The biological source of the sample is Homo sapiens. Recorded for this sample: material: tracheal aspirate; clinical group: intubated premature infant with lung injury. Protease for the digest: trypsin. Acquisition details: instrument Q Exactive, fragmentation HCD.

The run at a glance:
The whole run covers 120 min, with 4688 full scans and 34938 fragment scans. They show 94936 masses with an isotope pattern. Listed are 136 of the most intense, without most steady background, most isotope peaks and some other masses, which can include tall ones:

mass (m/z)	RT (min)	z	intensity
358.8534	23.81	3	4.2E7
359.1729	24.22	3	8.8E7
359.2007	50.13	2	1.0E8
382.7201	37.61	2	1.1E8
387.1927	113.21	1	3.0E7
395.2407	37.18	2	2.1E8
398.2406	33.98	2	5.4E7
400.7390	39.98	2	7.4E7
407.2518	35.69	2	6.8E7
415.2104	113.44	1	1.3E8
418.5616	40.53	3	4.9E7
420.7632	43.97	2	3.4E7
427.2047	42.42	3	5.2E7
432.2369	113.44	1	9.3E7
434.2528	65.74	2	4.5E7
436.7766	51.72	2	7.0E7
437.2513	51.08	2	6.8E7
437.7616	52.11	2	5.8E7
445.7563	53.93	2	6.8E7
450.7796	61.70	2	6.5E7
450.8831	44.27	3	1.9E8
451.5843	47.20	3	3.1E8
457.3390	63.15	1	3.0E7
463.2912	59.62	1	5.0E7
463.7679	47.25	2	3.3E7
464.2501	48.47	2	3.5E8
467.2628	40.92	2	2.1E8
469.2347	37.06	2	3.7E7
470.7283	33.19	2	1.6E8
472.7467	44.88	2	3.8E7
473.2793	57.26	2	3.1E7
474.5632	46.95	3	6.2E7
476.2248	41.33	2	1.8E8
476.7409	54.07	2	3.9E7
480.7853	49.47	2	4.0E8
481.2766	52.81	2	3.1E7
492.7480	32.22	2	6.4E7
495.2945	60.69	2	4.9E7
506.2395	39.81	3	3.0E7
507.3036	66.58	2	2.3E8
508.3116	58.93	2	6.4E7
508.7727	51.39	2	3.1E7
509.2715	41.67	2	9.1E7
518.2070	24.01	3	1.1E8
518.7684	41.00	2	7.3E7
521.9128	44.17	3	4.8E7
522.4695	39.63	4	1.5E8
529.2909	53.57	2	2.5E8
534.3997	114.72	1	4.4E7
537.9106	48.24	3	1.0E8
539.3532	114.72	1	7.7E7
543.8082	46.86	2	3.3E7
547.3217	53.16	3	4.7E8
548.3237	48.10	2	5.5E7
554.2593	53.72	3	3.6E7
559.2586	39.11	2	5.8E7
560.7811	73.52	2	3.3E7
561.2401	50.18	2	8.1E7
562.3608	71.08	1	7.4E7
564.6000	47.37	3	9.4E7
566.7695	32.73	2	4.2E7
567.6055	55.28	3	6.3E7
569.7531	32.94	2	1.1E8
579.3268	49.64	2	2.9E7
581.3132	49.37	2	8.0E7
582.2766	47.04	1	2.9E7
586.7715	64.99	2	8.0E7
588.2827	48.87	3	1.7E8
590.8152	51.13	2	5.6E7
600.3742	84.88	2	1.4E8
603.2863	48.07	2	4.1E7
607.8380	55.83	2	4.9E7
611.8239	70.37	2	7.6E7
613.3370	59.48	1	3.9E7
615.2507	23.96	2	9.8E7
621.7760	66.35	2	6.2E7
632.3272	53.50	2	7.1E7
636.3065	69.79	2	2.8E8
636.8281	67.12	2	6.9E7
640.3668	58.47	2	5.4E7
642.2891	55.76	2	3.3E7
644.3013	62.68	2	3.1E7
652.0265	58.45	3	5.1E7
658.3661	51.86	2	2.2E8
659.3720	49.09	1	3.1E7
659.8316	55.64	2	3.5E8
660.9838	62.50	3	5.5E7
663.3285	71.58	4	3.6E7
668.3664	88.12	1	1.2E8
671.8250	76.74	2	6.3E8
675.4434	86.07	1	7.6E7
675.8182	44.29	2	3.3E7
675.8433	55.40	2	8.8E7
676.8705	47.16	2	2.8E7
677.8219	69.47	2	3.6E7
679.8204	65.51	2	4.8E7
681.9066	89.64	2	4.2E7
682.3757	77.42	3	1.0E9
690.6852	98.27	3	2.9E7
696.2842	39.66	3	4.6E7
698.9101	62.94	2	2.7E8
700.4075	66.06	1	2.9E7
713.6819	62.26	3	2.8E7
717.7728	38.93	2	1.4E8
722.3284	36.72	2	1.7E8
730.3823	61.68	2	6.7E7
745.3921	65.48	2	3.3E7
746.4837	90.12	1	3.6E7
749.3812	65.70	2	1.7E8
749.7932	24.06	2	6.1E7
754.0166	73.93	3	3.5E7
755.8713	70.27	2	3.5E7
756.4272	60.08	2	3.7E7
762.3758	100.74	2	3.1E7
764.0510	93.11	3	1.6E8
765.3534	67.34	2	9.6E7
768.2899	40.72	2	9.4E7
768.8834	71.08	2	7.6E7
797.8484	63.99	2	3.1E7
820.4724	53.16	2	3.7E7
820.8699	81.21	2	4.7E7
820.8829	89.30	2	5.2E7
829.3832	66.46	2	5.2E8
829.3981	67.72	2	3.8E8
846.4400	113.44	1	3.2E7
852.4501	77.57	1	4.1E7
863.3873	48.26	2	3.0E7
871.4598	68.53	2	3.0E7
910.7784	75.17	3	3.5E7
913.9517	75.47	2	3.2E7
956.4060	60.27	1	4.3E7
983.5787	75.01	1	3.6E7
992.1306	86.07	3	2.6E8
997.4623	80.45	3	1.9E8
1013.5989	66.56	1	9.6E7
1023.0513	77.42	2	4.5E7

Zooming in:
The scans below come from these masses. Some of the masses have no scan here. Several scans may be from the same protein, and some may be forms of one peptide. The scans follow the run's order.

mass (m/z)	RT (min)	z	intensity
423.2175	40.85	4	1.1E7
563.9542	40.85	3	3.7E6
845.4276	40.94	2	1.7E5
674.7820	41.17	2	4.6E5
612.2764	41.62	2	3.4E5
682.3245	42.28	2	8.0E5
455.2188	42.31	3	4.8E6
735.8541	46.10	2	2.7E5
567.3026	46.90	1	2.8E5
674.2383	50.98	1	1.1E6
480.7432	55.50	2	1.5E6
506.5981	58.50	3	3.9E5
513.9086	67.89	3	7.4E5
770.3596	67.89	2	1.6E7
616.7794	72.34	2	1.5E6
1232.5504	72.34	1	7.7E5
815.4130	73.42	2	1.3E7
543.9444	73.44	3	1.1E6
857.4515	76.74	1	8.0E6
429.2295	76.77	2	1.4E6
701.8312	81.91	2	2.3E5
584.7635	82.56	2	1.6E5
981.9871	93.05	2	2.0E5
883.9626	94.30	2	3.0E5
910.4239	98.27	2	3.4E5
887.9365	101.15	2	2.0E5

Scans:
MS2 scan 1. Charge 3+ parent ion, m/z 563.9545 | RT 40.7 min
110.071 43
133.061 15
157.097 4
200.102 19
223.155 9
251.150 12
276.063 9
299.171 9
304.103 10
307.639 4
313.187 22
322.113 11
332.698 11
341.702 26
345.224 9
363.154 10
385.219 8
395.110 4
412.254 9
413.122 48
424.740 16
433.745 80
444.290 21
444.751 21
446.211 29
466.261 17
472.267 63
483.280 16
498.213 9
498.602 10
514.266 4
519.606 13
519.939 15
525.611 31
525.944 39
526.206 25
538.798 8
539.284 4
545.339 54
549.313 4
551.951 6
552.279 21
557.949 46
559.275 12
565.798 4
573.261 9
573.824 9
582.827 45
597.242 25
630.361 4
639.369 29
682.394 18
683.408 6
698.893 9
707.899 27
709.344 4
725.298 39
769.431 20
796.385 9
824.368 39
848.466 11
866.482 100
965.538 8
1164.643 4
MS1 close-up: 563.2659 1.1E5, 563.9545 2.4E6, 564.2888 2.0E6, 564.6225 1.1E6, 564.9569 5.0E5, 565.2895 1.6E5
Peak annotations:
m/z 345.224: y3
m/z 444.290: y4
m/z 545.339: y5
m/z 682.394: y6
m/z 341.702: y6(2+)
m/z 769.431: y7
m/z 385.219: y7(2+)
m/z 866.482: y8
m/z 433.745: y8(2+)
m/z 965.538: y9
m/z 483.280: y9(2+)
m/z 1164.643: y11
m/z 582.827: y11(2+)
m/z 639.369: y12(2+)
m/z 707.899: y13(2+)
m/z 472.267: y13(3+)
m/z 525.611: y14(3+)
m/z 276.063: b2
m/z 413.122: b3
m/z 526.206: b4
m/z 597.242: b5
m/z 725.298: b6
m/z 363.154: b6(2+)
m/z 824.368: b7
m/z 573.261: b10(2+)
m/z 332.698: y6-H2O(2+)
m/z 848.466: y8-H2O
m/z 424.740: y8-H2O(2+)
m/z 538.798: y10-NH3(2+)
m/z 573.824: y11-H2O(2+)
m/z 630.361: y12-H2O(2+)
m/z 698.893: y13-H2O(2+)
m/z 395.110: b3-H2O
m/z 498.213: a4
m/z 557.949: p-H2O(3+)
m/z 200.102: int. AQ
m/z 223.155: int. HL-CO
m/z 251.150: int. HL
m/z 299.171: int. AQV
m/z 313.187: int. LAQ
m/z 412.254: int. LAQV
m/z 110.071: immonium H
m/z 525.944: y14(3+) isotope
Peptide matches:
  DC[Carbamidomethyl]HLAQVPSHTVVAR (prob. 99%)

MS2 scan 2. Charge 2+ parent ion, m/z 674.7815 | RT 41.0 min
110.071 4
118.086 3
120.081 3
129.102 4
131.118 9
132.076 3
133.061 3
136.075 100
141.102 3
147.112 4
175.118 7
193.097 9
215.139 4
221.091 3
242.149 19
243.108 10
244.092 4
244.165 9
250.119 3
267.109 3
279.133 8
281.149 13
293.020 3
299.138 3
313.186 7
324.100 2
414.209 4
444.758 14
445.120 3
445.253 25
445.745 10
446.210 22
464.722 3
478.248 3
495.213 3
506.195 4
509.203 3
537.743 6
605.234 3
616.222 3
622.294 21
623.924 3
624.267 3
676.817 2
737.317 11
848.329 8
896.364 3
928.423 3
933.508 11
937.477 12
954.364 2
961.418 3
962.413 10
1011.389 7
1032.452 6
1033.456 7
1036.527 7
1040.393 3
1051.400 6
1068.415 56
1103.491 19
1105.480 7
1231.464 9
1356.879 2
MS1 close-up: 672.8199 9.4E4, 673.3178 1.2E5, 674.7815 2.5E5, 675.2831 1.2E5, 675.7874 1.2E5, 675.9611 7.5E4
Peak annotations:
m/z 118.086: y1
m/z 281.149: y2
m/z 267.109: b2
m/z 509.203: b4
m/z 622.294: b5
m/z 737.317: b6
m/z 954.364: b8
m/z 1011.389: b9
m/z 506.195: b9(2+)
m/z 1068.415: b10
m/z 1231.464: b11
m/z 1051.400: b10-NH3
m/z 193.097: int. GY-CO
m/z 221.091: int. GY
m/z 243.108: int. QN
m/z 110.071: immonium H
m/z 136.075: immonium Y
Peptide matches:
  HEQNIDC[Carbamidomethyl]GGGYV (prob. 99%)

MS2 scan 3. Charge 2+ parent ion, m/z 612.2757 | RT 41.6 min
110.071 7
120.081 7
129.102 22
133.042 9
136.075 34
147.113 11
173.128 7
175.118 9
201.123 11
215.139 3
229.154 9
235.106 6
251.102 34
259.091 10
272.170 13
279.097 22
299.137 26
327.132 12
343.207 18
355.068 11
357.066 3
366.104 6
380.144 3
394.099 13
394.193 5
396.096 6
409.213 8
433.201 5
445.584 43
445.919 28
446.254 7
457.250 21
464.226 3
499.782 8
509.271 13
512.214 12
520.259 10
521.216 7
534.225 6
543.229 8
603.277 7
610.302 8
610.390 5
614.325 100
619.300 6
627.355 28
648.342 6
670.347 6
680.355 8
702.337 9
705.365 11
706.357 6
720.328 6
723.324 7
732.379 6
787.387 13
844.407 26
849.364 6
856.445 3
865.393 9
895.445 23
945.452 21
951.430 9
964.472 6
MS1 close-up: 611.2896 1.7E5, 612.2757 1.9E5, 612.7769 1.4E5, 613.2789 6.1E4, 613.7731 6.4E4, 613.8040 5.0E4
Peak annotations:
m/z 175.118: y1
m/z 343.207: y3
m/z 457.250: y4
m/z 627.355: y6
m/z 787.387: y7
m/z 394.193: y7(2+)
m/z 844.407: y8
m/z 945.452: y9
m/z 279.097: b2
m/z 380.144: b3
m/z 464.226: y9-H2O(2+)
m/z 251.102: a2
m/z 133.042: immonium C(cam)
m/z 136.075: immonium Y
Peptide matches:
  DYTGC[Carbamidomethyl]GINPAR (prob. 99%)

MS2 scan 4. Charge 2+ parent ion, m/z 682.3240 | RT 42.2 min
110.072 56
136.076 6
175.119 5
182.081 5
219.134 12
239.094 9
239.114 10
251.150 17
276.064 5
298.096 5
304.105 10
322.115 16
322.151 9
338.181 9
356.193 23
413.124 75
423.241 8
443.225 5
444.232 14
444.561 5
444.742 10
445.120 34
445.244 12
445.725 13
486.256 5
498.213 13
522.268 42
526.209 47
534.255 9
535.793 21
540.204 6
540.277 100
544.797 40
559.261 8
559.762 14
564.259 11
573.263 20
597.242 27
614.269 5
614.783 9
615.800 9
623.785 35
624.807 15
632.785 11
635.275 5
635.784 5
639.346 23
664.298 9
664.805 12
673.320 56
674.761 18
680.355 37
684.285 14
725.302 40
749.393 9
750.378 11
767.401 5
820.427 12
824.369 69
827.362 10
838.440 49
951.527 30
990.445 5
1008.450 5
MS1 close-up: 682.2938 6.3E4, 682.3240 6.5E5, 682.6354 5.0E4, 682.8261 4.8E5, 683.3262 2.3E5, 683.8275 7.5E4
Compared with scan 1, the neutral mass is about 326.21 Da lighter. Recurring here: that scan's b2, b3, b4, b5, b6, b7 and b10(2+). Moved by the same mass: that scan's y5 to 219.134 (y2 here), y6 to 356.193 (y3 here), y7 to 443.225 (y4 here), y8 to 540.277 (y5 here), y9 to 639.346 (y6 here).
Peak annotations:
m/z 219.134: y2
m/z 356.193: y3
m/z 443.225: y4
m/z 540.277: y5
m/z 639.346: y6
m/z 767.401: y7
m/z 838.440: y8
m/z 951.527: y9
m/z 544.797: y10(2+)
m/z 624.807: y11(2+)
m/z 276.064: b2
m/z 413.124: b3
m/z 526.209: b4
m/z 597.242: b5
m/z 725.302: b6
m/z 824.369: b7
m/z 1008.450: b9
m/z 573.263: b10(2+)
m/z 623.785: b11(2+)
m/z 338.181: y3-H2O
m/z 522.268: y5-H2O
m/z 749.393: y7-H2O
m/z 750.378: y7-NH3
m/z 820.427: y8-H2O
m/z 535.793: y10-H2O(2+)
m/z 615.800: y11-H2O(2+)
m/z 990.445: b9-H2O
m/z 564.259: b10-H2O(2+)
m/z 614.783: b11-H2O(2+)
m/z 498.213: a4
m/z 673.320: p-H2O(2+)
m/z 239.114: int. HT
m/z 251.150: int. HL
m/z 298.096: int. C[Carbamidomethyl]H
m/z 322.151: int. PSH
m/z 110.072: immonium H
Peptide matches:
  DC[Carbamidomethyl]HLAQVPSHTV (prob. 99%)

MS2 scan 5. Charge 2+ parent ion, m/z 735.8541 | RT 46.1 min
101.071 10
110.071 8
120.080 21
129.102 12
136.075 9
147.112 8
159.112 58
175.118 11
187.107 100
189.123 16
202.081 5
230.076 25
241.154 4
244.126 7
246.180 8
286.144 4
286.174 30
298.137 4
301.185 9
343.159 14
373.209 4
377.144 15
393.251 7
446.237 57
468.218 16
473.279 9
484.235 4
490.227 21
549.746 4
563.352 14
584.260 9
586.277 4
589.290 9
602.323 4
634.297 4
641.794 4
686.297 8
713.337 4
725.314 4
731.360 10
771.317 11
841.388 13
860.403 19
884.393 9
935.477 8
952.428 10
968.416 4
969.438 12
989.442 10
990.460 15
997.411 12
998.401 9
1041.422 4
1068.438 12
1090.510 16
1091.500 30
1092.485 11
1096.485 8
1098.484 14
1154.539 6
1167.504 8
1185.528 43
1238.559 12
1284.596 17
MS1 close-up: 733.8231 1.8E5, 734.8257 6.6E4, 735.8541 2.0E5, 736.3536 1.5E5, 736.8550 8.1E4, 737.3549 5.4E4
Peak annotations:
m/z 189.123: y2
m/z 841.388: y7
m/z 969.438: y8
m/z 1098.484: y9
m/z 549.746: y9(2+)
m/z 1185.528: y10
m/z 1284.596: y11
m/z 187.107: b2
m/z 286.174: b3
m/z 373.209: b4
m/z 1041.422: b9
m/z 1154.539: b10
m/z 641.794: b11(2+)
m/z 952.428: y8-NH3
m/z 1167.504: y10-H2O
m/z 584.260: y10-H2O(2+)
m/z 634.297: y11-NH3(2+)
m/z 484.235: b5-H2O
m/z 159.112: a2
m/z 101.071: immonium Q
m/z 110.071: immonium H
Peptide matches:
  SVVSEQC[Carbamidomethyl]NHLQAV (prob. 99%)

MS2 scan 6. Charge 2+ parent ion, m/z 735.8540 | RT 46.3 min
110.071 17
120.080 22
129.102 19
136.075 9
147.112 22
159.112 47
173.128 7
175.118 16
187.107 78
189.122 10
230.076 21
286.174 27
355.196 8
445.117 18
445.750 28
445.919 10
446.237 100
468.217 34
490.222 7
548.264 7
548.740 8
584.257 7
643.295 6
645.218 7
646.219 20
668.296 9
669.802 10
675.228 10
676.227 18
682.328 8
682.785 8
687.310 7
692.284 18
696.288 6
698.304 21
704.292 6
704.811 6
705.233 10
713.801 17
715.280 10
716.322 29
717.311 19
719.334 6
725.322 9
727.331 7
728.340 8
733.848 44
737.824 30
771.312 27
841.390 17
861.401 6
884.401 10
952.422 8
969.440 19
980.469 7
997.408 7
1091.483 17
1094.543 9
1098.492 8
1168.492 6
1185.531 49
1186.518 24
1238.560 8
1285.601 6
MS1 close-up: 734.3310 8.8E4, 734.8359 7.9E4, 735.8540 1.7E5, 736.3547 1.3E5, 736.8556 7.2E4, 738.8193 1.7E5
The same precursor as scan 5 and at about the same time. The peaks in common include that scan's b2, b3, y2, y7, y8, y9 and y10.
Peak annotations:
m/z 189.122: y2
m/z 841.390: y7
m/z 969.440: y8
m/z 1098.492: y9
m/z 1185.531: y10
m/z 187.107: b2
m/z 286.174: b3
m/z 952.422: y8-NH3
m/z 1168.492: y10-NH3
m/z 584.257: y10-H2O(2+)
m/z 355.196: b4-H2O
m/z 668.296: b12-H2O(2+)
m/z 159.112: a2
m/z 727.331: p-NH3(2+)
m/z 110.071: immonium H
Peptide matches:
  SVVSEQC[Carbamidomethyl]NHLQAV (prob. 99%)

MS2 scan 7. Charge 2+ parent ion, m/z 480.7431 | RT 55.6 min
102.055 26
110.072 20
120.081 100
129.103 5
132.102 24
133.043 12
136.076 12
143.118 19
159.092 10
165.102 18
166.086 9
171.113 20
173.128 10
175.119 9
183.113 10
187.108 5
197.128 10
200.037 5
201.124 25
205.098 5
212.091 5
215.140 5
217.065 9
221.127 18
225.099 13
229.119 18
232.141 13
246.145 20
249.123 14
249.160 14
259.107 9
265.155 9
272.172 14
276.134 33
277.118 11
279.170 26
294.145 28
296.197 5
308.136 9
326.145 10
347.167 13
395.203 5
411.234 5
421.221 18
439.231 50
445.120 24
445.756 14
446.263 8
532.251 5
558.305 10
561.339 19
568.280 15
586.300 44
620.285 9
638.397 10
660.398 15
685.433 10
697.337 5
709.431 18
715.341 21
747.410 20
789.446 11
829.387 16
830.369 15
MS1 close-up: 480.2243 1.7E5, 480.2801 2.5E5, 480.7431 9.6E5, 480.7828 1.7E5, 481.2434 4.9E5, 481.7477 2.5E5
Peak annotations:
m/z 132.102: y1
m/z 246.145: y2
m/z 225.099: b2
m/z 326.145: b3
m/z 439.231: b4
m/z 586.300: b5
m/z 715.341: b6
m/z 829.387: b7
m/z 229.119: y2-NH3
m/z 308.136: b3-H2O
m/z 421.221: b4-H2O
m/z 697.337: b6-H2O
m/z 411.234: a4
m/z 558.305: a5
m/z 102.055: immonium E
m/z 110.072: immonium H
m/z 120.081: immonium F
Peptide matches:
  HSTIFENL (prob. 99%)

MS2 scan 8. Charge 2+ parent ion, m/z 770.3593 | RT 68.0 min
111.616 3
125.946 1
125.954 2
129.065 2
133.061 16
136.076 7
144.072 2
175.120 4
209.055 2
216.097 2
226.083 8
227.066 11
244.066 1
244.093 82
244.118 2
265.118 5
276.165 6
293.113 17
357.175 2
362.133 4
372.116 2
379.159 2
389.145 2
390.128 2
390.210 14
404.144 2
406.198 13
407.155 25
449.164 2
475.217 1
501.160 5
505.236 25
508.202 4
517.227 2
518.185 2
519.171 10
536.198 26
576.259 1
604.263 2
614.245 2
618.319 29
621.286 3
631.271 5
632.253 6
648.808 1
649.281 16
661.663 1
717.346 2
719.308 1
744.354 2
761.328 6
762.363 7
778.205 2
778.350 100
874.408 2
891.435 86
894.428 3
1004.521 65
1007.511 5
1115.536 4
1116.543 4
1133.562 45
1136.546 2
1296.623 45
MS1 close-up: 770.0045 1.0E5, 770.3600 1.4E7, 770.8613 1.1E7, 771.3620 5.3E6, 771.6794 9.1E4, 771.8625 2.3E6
Peak annotations:
m/z 175.120: y1
m/z 276.165: y2
m/z 390.210: y3
m/z 505.236: y4
m/z 618.319: y5
m/z 778.350: y6
m/z 891.435: y7
m/z 1004.521: y8
m/z 1133.562: y9
m/z 1296.623: y10
m/z 244.093: b2
m/z 407.155: b3
m/z 536.198: b4
m/z 649.281: b5
m/z 762.363: b6
m/z 761.328: y6-NH3
m/z 874.408: y7-NH3
m/z 1116.543: y9-NH3
m/z 226.083: b2-H2O
m/z 227.066: b2-NH3
m/z 389.145: b3-H2O
m/z 390.128: b3-NH3
m/z 518.185: b4-H2O
m/z 519.171: b4-NH3
m/z 631.271: b5-H2O
m/z 632.253: b5-NH3
m/z 744.354: b6-H2O
m/z 216.097: a2
m/z 379.159: a3
m/z 508.202: a4
m/z 621.286: a5
m/z 265.118: int. YE-CO
m/z 293.113: int. YE
m/z 406.198: int. YEL
m/z 136.076: immonium Y
Peptide matches:
  DQYELLC[Carbamidomethyl]LDNTR (prob. 99%)

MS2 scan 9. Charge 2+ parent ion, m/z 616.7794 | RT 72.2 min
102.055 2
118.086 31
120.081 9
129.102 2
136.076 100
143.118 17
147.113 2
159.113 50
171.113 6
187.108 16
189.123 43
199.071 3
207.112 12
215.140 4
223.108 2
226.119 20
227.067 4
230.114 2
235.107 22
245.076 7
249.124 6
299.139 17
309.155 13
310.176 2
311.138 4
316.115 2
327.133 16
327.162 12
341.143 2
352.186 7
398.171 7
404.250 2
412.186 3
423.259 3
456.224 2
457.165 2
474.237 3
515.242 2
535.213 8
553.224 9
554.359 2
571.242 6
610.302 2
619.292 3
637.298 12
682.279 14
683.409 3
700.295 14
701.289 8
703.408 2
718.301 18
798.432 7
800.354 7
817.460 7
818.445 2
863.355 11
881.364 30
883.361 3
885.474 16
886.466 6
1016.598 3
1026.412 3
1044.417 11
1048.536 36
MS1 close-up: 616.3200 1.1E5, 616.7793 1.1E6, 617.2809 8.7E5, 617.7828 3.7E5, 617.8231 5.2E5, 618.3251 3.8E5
Peak annotations:
m/z 118.086: y1
m/z 189.123: y2
m/z 352.186: y3
m/z 515.242: y4
m/z 245.076: b2
m/z 571.242: b5
m/z 718.301: b6
m/z 881.364: b7
m/z 1044.417: b8
m/z 171.113: y2-H2O
m/z 227.067: b2-H2O
m/z 553.224: b5-H2O
m/z 700.295: b6-H2O
m/z 863.355: b7-H2O
m/z 1026.412: b8-H2O
m/z 102.055: a1
m/z 207.112: int. YA-CO
m/z 226.119: int. PQ
m/z 230.114: int. QT
m/z 235.107: int. YA
m/z 249.124: int. TF
m/z 299.139: int. YY-CO
m/z 309.155: int. PQT-H2O
m/z 311.138: int. FY
m/z 327.133: int. YY
m/z 327.162: int. PQT
m/z 341.143: int. DPQ
m/z 398.171: int. YYA
m/z 412.186: int. TFY
m/z 637.298: int. PQTFY
m/z 800.354: int. PQTFYY
m/z 120.081: immonium F
m/z 136.076: immonium Y
Peptide matches:
  EDPQTFYYAV (prob. 99%)

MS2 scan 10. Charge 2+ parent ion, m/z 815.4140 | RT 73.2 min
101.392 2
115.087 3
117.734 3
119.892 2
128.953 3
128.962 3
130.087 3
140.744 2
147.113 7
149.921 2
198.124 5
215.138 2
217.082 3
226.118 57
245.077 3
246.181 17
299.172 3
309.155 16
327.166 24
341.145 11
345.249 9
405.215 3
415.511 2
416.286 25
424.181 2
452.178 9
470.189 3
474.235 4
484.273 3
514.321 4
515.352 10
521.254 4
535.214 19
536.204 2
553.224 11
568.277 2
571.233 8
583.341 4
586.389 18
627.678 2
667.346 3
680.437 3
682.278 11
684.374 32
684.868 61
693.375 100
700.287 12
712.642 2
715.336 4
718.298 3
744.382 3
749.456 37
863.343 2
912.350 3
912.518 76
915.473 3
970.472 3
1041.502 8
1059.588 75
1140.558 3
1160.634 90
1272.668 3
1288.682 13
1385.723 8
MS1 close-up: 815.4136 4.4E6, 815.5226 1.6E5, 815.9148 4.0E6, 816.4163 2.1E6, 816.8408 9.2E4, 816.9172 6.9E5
Relative to scan 9, the neutral mass is about 397.27 Da heavier. Recurring here: scan 9's b2, b5 and b6. Shifted by that mass: that scan's y1 to 515.352 (y5 here), y2 to 586.389 (y6 here), y3 to 749.456 (y7 here), y4 to 912.518 (y8 here).
Peak annotations:
m/z 147.113: y1
m/z 246.181: y2
m/z 345.249: y3
m/z 416.286: y4
m/z 515.352: y5
m/z 586.389: y6
m/z 749.456: y7
m/z 912.518: y8
m/z 1059.588: y9
m/z 1160.634: y10
m/z 1288.682: y11
m/z 1385.723: y12
m/z 693.375: y12(2+)
m/z 245.077: b2
m/z 470.189: b4
m/z 571.233: b5
m/z 718.298: b6
m/z 130.087: y1-NH3
m/z 684.374: y12-H2O(2+)
m/z 684.868: y12-NH3(2+)
m/z 452.178: b4-H2O
m/z 553.224: b5-H2O
m/z 700.287: b6-H2O
m/z 863.343: b7-H2O
m/z 217.082: a2
m/z 198.124: int. PQ-CO
m/z 226.118: int. PQ
m/z 309.155: int. PQT-H2O
m/z 327.166: int. PQT
m/z 341.145: int. DPQ
m/z 405.215: int. YAVA
m/z 474.235: int. PQTF
Peptide matches:
  EDPQTFYYAVAVVK (prob. 99%)

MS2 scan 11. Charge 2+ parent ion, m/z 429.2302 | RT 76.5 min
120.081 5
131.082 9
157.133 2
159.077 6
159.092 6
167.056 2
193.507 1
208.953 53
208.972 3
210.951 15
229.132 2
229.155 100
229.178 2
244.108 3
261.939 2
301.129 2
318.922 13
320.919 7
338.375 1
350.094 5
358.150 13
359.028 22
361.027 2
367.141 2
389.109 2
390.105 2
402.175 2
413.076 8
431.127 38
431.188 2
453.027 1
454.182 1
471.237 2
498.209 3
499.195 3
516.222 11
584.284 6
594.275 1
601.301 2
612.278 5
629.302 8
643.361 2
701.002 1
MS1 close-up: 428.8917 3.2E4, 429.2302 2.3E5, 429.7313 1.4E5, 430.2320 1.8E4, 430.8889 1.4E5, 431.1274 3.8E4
Peak annotations:
m/z 229.155: y2
m/z 159.077: b2
m/z 402.175: b4
m/z 516.222: b5
m/z 629.302: b6
m/z 498.209: b5-H2O
m/z 499.195: b5-NH3
m/z 612.278: b6-NH3
m/z 131.082: a2
m/z 244.108: int. GW
m/z 301.129: int. WN
m/z 358.150: int. GWN
m/z 471.237: int. GWNI
m/z 159.092: immonium W
Peptide matches:
  SAGWNIPI (prob. 95%)

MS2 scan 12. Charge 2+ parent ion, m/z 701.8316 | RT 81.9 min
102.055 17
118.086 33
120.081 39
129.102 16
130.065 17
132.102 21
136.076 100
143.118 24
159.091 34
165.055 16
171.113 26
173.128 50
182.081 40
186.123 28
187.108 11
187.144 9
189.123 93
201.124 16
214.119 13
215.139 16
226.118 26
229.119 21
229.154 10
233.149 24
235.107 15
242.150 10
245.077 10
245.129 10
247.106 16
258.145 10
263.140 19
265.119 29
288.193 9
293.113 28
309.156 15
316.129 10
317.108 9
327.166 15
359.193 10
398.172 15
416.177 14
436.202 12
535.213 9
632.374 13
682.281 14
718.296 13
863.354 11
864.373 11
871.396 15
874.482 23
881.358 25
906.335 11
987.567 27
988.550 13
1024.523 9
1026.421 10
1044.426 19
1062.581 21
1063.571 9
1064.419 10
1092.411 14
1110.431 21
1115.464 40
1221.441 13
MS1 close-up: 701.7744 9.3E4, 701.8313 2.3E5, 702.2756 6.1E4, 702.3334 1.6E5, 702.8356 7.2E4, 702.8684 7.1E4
Compared with scan 9, the neutral mass is about 170.10 Da heavier. Recurring here: scan 9's b2, b6, b7, b8, y1 and y2.
Peak annotations:
m/z 118.086: y1
m/z 189.123: y2
m/z 288.193: y3
m/z 245.077: b2
m/z 718.296: b6
m/z 881.358: b7
m/z 1044.426: b8
m/z 1115.464: b9
m/z 171.113: y2-H2O
m/z 863.354: b7-H2O
m/z 1026.421: b8-H2O
m/z 102.055: a1
m/z 242.150: int. AVA
m/z 309.156: int. PQT-H2O
m/z 327.166: int. PQT
m/z 398.172: int. YYA
m/z 120.081: immonium F
m/z 136.076: immonium Y
Peptide matches:
  EDPQTFYYAVAV (prob. 99%)

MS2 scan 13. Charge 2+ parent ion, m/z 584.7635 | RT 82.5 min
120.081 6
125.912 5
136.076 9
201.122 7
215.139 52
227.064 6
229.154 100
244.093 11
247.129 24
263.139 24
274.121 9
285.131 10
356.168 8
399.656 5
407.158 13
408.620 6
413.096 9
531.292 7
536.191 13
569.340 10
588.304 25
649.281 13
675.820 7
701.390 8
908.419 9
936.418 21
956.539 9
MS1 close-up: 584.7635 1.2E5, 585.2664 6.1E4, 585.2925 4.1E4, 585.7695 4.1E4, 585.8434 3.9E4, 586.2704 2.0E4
Against scan 8, this peptide measures about 371.19 Da lighter. The peaks in common include scan 8's b2, b3, b4 and b5. Moved by the same mass: scan 8's y5 to 247.129 (y2 here).
Peak annotations:
m/z 247.129: y2
m/z 244.093: b2
m/z 407.158: b3
m/z 536.191: b4
m/z 649.281: b5
m/z 227.064: b2-NH3
m/z 136.076: immonium Y
Peptide matches:
  DQYELLC[Carbamidomethyl]LD (prob. 99%)

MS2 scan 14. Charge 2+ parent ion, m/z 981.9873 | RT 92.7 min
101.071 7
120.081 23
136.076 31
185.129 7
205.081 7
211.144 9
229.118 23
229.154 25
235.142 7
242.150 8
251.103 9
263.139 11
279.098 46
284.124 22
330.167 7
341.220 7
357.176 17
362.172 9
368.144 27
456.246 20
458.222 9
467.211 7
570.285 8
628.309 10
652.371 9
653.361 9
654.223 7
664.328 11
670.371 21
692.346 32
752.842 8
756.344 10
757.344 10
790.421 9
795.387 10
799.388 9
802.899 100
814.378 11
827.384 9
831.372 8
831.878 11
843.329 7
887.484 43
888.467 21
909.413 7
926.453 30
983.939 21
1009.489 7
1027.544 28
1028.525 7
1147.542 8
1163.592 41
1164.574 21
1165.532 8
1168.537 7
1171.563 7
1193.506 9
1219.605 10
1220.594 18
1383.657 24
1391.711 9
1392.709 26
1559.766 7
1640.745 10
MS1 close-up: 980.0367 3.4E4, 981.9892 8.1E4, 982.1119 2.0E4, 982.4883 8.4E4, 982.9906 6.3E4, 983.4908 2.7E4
Peak annotations:
m/z 205.081: y2
m/z 368.144: y3
m/z 467.211: y4
m/z 185.129: b2
m/z 570.285: b6
m/z 756.344: b8
m/z 827.384: b9
m/z 926.453: b10
m/z 1383.657: b15
m/z 909.413: b10-NH3
m/z 1009.489: b11-H2O
m/z 799.388: a9
m/z 136.076: immonium Y
Peptide matches:
  AIAANEADAVTLDAGLVYDA (prob. 90%)

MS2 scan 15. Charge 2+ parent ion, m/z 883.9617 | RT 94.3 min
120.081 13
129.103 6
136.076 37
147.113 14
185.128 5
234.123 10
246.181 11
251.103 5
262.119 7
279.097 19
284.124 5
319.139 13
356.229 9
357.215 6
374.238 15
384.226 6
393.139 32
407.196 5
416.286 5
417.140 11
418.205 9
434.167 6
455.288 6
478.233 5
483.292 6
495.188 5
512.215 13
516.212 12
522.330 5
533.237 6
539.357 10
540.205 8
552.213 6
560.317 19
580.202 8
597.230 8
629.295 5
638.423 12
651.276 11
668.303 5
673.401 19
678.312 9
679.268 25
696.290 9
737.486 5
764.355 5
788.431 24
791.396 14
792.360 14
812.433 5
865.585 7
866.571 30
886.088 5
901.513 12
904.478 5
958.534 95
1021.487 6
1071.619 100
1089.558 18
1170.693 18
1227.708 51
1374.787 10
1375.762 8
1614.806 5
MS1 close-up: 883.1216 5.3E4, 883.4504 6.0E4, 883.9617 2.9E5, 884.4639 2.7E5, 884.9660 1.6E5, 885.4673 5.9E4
Peak annotations:
m/z 147.113: y1
m/z 246.181: y2
m/z 374.238: y3
m/z 560.317: y4
m/z 673.401: y5
m/z 788.431: y6
m/z 901.513: y7
m/z 958.534: y8
m/z 1071.619: y9
m/z 1170.693: y10
m/z 1227.708: y11
m/z 1374.787: y12
m/z 279.097: b2
m/z 393.139: b3
m/z 540.205: b4
m/z 597.230: b5
m/z 129.103: y1-H2O
m/z 356.229: y3-H2O
m/z 357.215: y3-NH3
m/z 580.202: b5-NH3
m/z 679.268: b6-NH3
m/z 792.360: b7-NH3
m/z 251.103: a2
m/z 512.215: a4
m/z 234.123: int. NF-CO
m/z 262.119: int. NF
m/z 319.139: int. NFG
m/z 418.205: int. NFGV
m/z 434.167: int. DNFG
m/z 120.081: immonium F
m/z 136.076: immonium Y
Peptide matches:
  YDNFGVLGLDLWQVK (prob. 99%)

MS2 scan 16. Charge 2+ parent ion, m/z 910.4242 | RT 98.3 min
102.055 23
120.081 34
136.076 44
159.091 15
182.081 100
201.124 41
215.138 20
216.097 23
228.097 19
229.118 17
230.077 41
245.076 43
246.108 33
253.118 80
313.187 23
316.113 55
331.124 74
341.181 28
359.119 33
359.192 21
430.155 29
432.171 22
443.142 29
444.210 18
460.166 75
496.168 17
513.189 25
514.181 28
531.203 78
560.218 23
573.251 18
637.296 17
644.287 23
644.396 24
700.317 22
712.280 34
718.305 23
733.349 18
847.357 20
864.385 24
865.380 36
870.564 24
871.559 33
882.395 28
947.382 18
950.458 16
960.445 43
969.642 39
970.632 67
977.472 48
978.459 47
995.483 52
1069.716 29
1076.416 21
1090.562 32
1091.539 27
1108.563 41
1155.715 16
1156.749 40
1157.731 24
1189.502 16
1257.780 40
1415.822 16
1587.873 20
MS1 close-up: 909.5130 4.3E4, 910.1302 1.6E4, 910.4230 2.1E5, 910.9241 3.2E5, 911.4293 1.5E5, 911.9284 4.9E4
Peak annotations:
m/z 182.081: y1
m/z 253.118: y2
m/z 712.280: y6
m/z 246.108: b3
m/z 359.192: b4
m/z 882.395: b8
m/z 995.483: b9
m/z 1108.563: b10
m/z 228.097: b3-H2O
m/z 341.181: b4-H2O
m/z 718.305: b7-NH3
m/z 864.385: b8-H2O
m/z 865.380: b8-NH3
m/z 977.472: b9-H2O
m/z 978.459: b9-NH3
m/z 1090.562: b10-H2O
m/z 1091.539: b10-NH3
m/z 316.113: int. DEA
m/z 331.124: int. TND
m/z 359.119: int. NDE
m/z 430.155: int. NDEA
m/z 444.210: int. ITND
m/z 460.166: int. TNDE
m/z 102.055: immonium E
m/z 120.081: immonium F
m/z 136.076: immonium Y
Peptide matches:
  SGTIFDNFLITNDEAY (prob. 90%)

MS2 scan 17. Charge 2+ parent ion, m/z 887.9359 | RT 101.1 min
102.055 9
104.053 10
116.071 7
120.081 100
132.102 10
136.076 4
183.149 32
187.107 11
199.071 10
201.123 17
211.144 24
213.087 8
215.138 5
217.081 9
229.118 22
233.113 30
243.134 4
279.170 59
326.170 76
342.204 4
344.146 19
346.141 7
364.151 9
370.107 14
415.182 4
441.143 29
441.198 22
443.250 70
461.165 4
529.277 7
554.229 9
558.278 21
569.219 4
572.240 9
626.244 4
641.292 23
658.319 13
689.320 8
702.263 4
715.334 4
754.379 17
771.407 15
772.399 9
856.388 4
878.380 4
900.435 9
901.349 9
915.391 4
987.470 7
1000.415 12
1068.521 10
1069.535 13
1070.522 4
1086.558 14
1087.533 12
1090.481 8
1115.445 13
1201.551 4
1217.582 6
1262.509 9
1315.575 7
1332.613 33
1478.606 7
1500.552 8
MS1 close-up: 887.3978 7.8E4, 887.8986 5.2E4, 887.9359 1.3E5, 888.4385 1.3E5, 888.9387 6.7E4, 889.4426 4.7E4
Peak annotations:
m/z 233.113: y2
m/z 443.250: y4
m/z 558.278: y5
m/z 689.320: y6
m/z 243.134: b2
m/z 658.319: b6
m/z 771.407: b7
m/z 900.435: b8
m/z 987.470: b9
m/z 1086.558: b10
m/z 1217.582: b11
m/z 1332.613: b12
m/z 641.292: b6-NH3
m/z 754.379: b7-NH3
m/z 1068.521: b10-H2O
m/z 1069.535: b10-NH3
m/z 1315.575: b12-NH3
m/z 215.138: a2
m/z 183.149: int. PI-CO
m/z 187.107: int. SV
m/z 199.071: int. ES-H2O
m/z 201.123: int. ID-CO
m/z 211.144: int. PI
m/z 213.087: int. DP
m/z 217.081: int. ES
m/z 229.118: int. ID
m/z 326.170: int. DPI
m/z 346.141: int. VMD
m/z 441.198: int. DPID
m/z 102.055: immonium E
m/z 104.053: immonium M
m/z 120.081: immonium F
Peptide matches:
  LEGPFNIESVMDPIDV (prob. 99%)

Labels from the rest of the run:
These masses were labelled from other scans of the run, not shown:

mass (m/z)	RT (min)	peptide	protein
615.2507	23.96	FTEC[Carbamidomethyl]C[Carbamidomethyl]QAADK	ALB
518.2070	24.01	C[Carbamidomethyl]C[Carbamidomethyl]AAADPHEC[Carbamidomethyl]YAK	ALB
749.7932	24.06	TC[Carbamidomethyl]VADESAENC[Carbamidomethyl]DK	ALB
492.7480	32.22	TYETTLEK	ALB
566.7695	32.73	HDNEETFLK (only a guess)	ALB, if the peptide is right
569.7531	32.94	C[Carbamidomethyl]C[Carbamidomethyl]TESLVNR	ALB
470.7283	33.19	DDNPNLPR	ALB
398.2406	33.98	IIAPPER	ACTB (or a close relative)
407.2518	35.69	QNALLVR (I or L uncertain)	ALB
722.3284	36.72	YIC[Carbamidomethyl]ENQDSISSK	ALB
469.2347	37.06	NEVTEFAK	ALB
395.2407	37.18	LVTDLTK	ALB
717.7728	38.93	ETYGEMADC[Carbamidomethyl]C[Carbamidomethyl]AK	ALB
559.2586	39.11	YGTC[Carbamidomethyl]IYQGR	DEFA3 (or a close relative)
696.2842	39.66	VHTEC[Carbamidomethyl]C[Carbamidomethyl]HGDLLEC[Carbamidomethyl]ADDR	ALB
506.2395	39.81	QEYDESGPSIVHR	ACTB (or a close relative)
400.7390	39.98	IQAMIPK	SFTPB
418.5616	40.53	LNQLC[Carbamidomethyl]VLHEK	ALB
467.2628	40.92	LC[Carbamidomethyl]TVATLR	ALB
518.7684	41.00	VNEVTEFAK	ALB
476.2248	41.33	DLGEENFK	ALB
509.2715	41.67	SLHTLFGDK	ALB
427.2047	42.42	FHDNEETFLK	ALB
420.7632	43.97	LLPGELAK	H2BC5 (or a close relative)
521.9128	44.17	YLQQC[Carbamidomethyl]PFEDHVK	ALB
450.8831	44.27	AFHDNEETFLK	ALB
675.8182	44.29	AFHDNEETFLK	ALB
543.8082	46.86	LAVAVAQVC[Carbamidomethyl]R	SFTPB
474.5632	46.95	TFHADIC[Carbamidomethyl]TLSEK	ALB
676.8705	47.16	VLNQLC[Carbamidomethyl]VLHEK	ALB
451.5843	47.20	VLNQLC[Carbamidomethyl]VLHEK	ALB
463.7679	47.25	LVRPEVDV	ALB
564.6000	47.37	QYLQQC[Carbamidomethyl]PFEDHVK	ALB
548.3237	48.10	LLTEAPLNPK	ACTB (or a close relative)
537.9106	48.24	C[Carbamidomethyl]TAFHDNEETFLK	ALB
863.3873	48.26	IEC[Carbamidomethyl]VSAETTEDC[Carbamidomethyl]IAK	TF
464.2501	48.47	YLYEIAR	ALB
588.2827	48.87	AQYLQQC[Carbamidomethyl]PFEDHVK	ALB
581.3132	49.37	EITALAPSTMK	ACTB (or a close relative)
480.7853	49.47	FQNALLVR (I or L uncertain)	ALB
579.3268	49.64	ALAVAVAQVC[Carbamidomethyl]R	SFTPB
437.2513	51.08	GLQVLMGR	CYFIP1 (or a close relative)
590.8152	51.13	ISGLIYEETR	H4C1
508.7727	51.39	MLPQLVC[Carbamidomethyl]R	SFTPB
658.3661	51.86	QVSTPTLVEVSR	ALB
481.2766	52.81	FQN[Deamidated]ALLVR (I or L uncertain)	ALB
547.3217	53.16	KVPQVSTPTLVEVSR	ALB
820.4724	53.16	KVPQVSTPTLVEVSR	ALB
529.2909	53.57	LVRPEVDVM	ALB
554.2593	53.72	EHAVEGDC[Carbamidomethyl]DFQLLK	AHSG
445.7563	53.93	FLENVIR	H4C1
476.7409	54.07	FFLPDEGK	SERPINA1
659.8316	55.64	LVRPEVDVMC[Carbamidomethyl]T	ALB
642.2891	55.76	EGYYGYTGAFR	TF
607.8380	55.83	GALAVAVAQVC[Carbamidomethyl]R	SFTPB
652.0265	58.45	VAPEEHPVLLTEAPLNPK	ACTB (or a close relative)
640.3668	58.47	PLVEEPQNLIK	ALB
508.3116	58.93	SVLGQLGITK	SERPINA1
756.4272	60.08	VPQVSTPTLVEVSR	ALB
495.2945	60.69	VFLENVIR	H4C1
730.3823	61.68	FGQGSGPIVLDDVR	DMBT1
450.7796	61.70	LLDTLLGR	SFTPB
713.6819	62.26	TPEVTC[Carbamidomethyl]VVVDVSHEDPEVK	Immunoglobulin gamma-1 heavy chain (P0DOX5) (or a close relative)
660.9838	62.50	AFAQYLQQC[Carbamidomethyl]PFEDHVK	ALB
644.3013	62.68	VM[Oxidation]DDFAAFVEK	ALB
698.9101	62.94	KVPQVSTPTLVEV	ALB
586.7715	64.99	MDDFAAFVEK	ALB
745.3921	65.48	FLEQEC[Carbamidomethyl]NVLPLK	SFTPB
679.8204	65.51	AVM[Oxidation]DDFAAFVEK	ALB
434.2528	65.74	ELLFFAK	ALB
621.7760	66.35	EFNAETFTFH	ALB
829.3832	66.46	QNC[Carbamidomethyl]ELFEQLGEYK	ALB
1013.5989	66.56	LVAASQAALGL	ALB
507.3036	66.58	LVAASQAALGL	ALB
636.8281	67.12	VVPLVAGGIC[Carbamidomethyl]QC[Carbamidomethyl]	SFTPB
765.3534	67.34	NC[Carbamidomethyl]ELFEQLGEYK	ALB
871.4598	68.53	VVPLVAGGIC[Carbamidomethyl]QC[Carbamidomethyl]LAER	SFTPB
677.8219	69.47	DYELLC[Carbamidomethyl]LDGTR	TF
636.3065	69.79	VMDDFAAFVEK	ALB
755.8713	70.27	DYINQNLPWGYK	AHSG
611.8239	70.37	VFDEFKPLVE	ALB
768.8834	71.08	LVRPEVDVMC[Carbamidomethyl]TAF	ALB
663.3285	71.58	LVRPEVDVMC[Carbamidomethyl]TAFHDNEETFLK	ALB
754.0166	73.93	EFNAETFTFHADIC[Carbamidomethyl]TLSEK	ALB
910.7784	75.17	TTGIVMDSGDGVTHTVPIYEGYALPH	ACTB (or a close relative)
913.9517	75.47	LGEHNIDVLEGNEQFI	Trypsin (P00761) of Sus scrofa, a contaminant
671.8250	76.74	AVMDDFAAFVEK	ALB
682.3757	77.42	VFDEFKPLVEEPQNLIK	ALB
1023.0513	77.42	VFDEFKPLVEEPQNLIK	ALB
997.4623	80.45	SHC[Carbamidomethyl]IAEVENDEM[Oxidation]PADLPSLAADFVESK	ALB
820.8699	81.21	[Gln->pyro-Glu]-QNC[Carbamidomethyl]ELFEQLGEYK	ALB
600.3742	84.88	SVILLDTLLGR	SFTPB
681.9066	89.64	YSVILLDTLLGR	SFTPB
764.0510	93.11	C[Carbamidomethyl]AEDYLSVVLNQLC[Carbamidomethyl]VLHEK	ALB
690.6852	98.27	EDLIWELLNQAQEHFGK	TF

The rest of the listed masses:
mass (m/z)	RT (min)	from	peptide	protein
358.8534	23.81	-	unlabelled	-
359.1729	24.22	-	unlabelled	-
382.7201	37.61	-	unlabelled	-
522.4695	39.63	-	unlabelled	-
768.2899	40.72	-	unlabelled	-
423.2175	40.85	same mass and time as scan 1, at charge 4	DC[Carbamidomethyl]HLAQVPSHTVVAR	TF
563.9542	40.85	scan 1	DC[Carbamidomethyl]HLAQVPSHTVVAR	TF
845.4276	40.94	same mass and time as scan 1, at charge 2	DC[Carbamidomethyl]HLAQVPSHTVVAR	TF
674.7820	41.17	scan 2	HEQNIDC[Carbamidomethyl]GGGYV	CALR
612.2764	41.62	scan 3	DYTGC[Carbamidomethyl]GINPAR	AQP1
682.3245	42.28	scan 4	DC[Carbamidomethyl]HLAQVPSHTV	TF
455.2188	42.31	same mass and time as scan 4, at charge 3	DC[Carbamidomethyl]HLAQVPSHTV	TF
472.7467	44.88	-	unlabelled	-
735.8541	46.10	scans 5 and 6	SVVSEQC[Carbamidomethyl]NHLQAV	GPC4
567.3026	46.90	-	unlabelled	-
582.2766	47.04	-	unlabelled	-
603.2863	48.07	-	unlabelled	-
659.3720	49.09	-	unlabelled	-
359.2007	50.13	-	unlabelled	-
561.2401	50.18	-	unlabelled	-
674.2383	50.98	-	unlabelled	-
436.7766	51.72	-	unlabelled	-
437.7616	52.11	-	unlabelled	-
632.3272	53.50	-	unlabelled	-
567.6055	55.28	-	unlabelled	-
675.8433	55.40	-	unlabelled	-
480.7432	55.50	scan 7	HSTIFENL	TF
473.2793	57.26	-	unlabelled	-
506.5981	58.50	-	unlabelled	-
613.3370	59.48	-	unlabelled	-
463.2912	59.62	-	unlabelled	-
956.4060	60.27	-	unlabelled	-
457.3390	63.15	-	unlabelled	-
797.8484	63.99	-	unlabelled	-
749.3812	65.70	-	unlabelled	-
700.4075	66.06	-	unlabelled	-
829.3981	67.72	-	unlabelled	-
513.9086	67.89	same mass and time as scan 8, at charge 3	DQYELLC[Carbamidomethyl]LDNTR	TF
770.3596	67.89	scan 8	DQYELLC[Carbamidomethyl]LDNTR	TF
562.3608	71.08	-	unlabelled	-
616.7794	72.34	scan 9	EDPQTFYYAV	TF
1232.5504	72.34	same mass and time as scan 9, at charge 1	EDPQTFYYAV	TF
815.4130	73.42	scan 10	EDPQTFYYAVAVVK	TF
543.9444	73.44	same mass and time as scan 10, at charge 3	EDPQTFYYAVAVVK	TF
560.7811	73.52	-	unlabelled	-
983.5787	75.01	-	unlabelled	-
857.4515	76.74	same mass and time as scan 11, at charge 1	SAGWNIPI	TF
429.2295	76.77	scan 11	SAGWNIPI	TF
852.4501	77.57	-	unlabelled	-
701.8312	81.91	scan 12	EDPQTFYYAVAV	TF
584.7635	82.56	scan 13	DQYELLC[Carbamidomethyl]LD	TF
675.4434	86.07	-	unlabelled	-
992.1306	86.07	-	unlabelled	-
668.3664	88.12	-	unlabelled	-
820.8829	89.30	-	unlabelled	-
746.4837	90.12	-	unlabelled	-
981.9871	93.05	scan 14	AIAANEADAVTLDAGLVYDA	TF
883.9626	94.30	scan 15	YDNFGVLGLDLWQVK	CALR
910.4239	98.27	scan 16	SGTIFDNFLITNDEAY	CALR
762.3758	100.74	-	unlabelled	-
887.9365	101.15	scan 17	LEGPFNIESVMDPIDV	GPC4 (or a close relative)
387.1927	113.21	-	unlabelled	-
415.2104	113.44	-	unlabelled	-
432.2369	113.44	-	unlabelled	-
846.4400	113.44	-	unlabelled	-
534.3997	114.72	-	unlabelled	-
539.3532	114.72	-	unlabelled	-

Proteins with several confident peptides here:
- Scans 1, 4, 7, 8, 9, 10, 11, 12, 13 and 14: 10 peptides of Serotransferrin (TF, P02787). These scans cover residues 70-89, 108-121, 144-151, 226-233, 240-251 and 259-273 of its 698 residues.
- Scans 2, 15 and 16: 3 peptides of Calreticulin (CALR, P27797). These scans cover residues 99-110 and 308-338 of its 417 residues.
- Scans 5, 6 and 17: 2 peptides of Glypican-4 (GPC4, O75487). These scans cover residues 85-97 and 302-317 of its 556 residues. 1 of the peptides could also come from a close relative.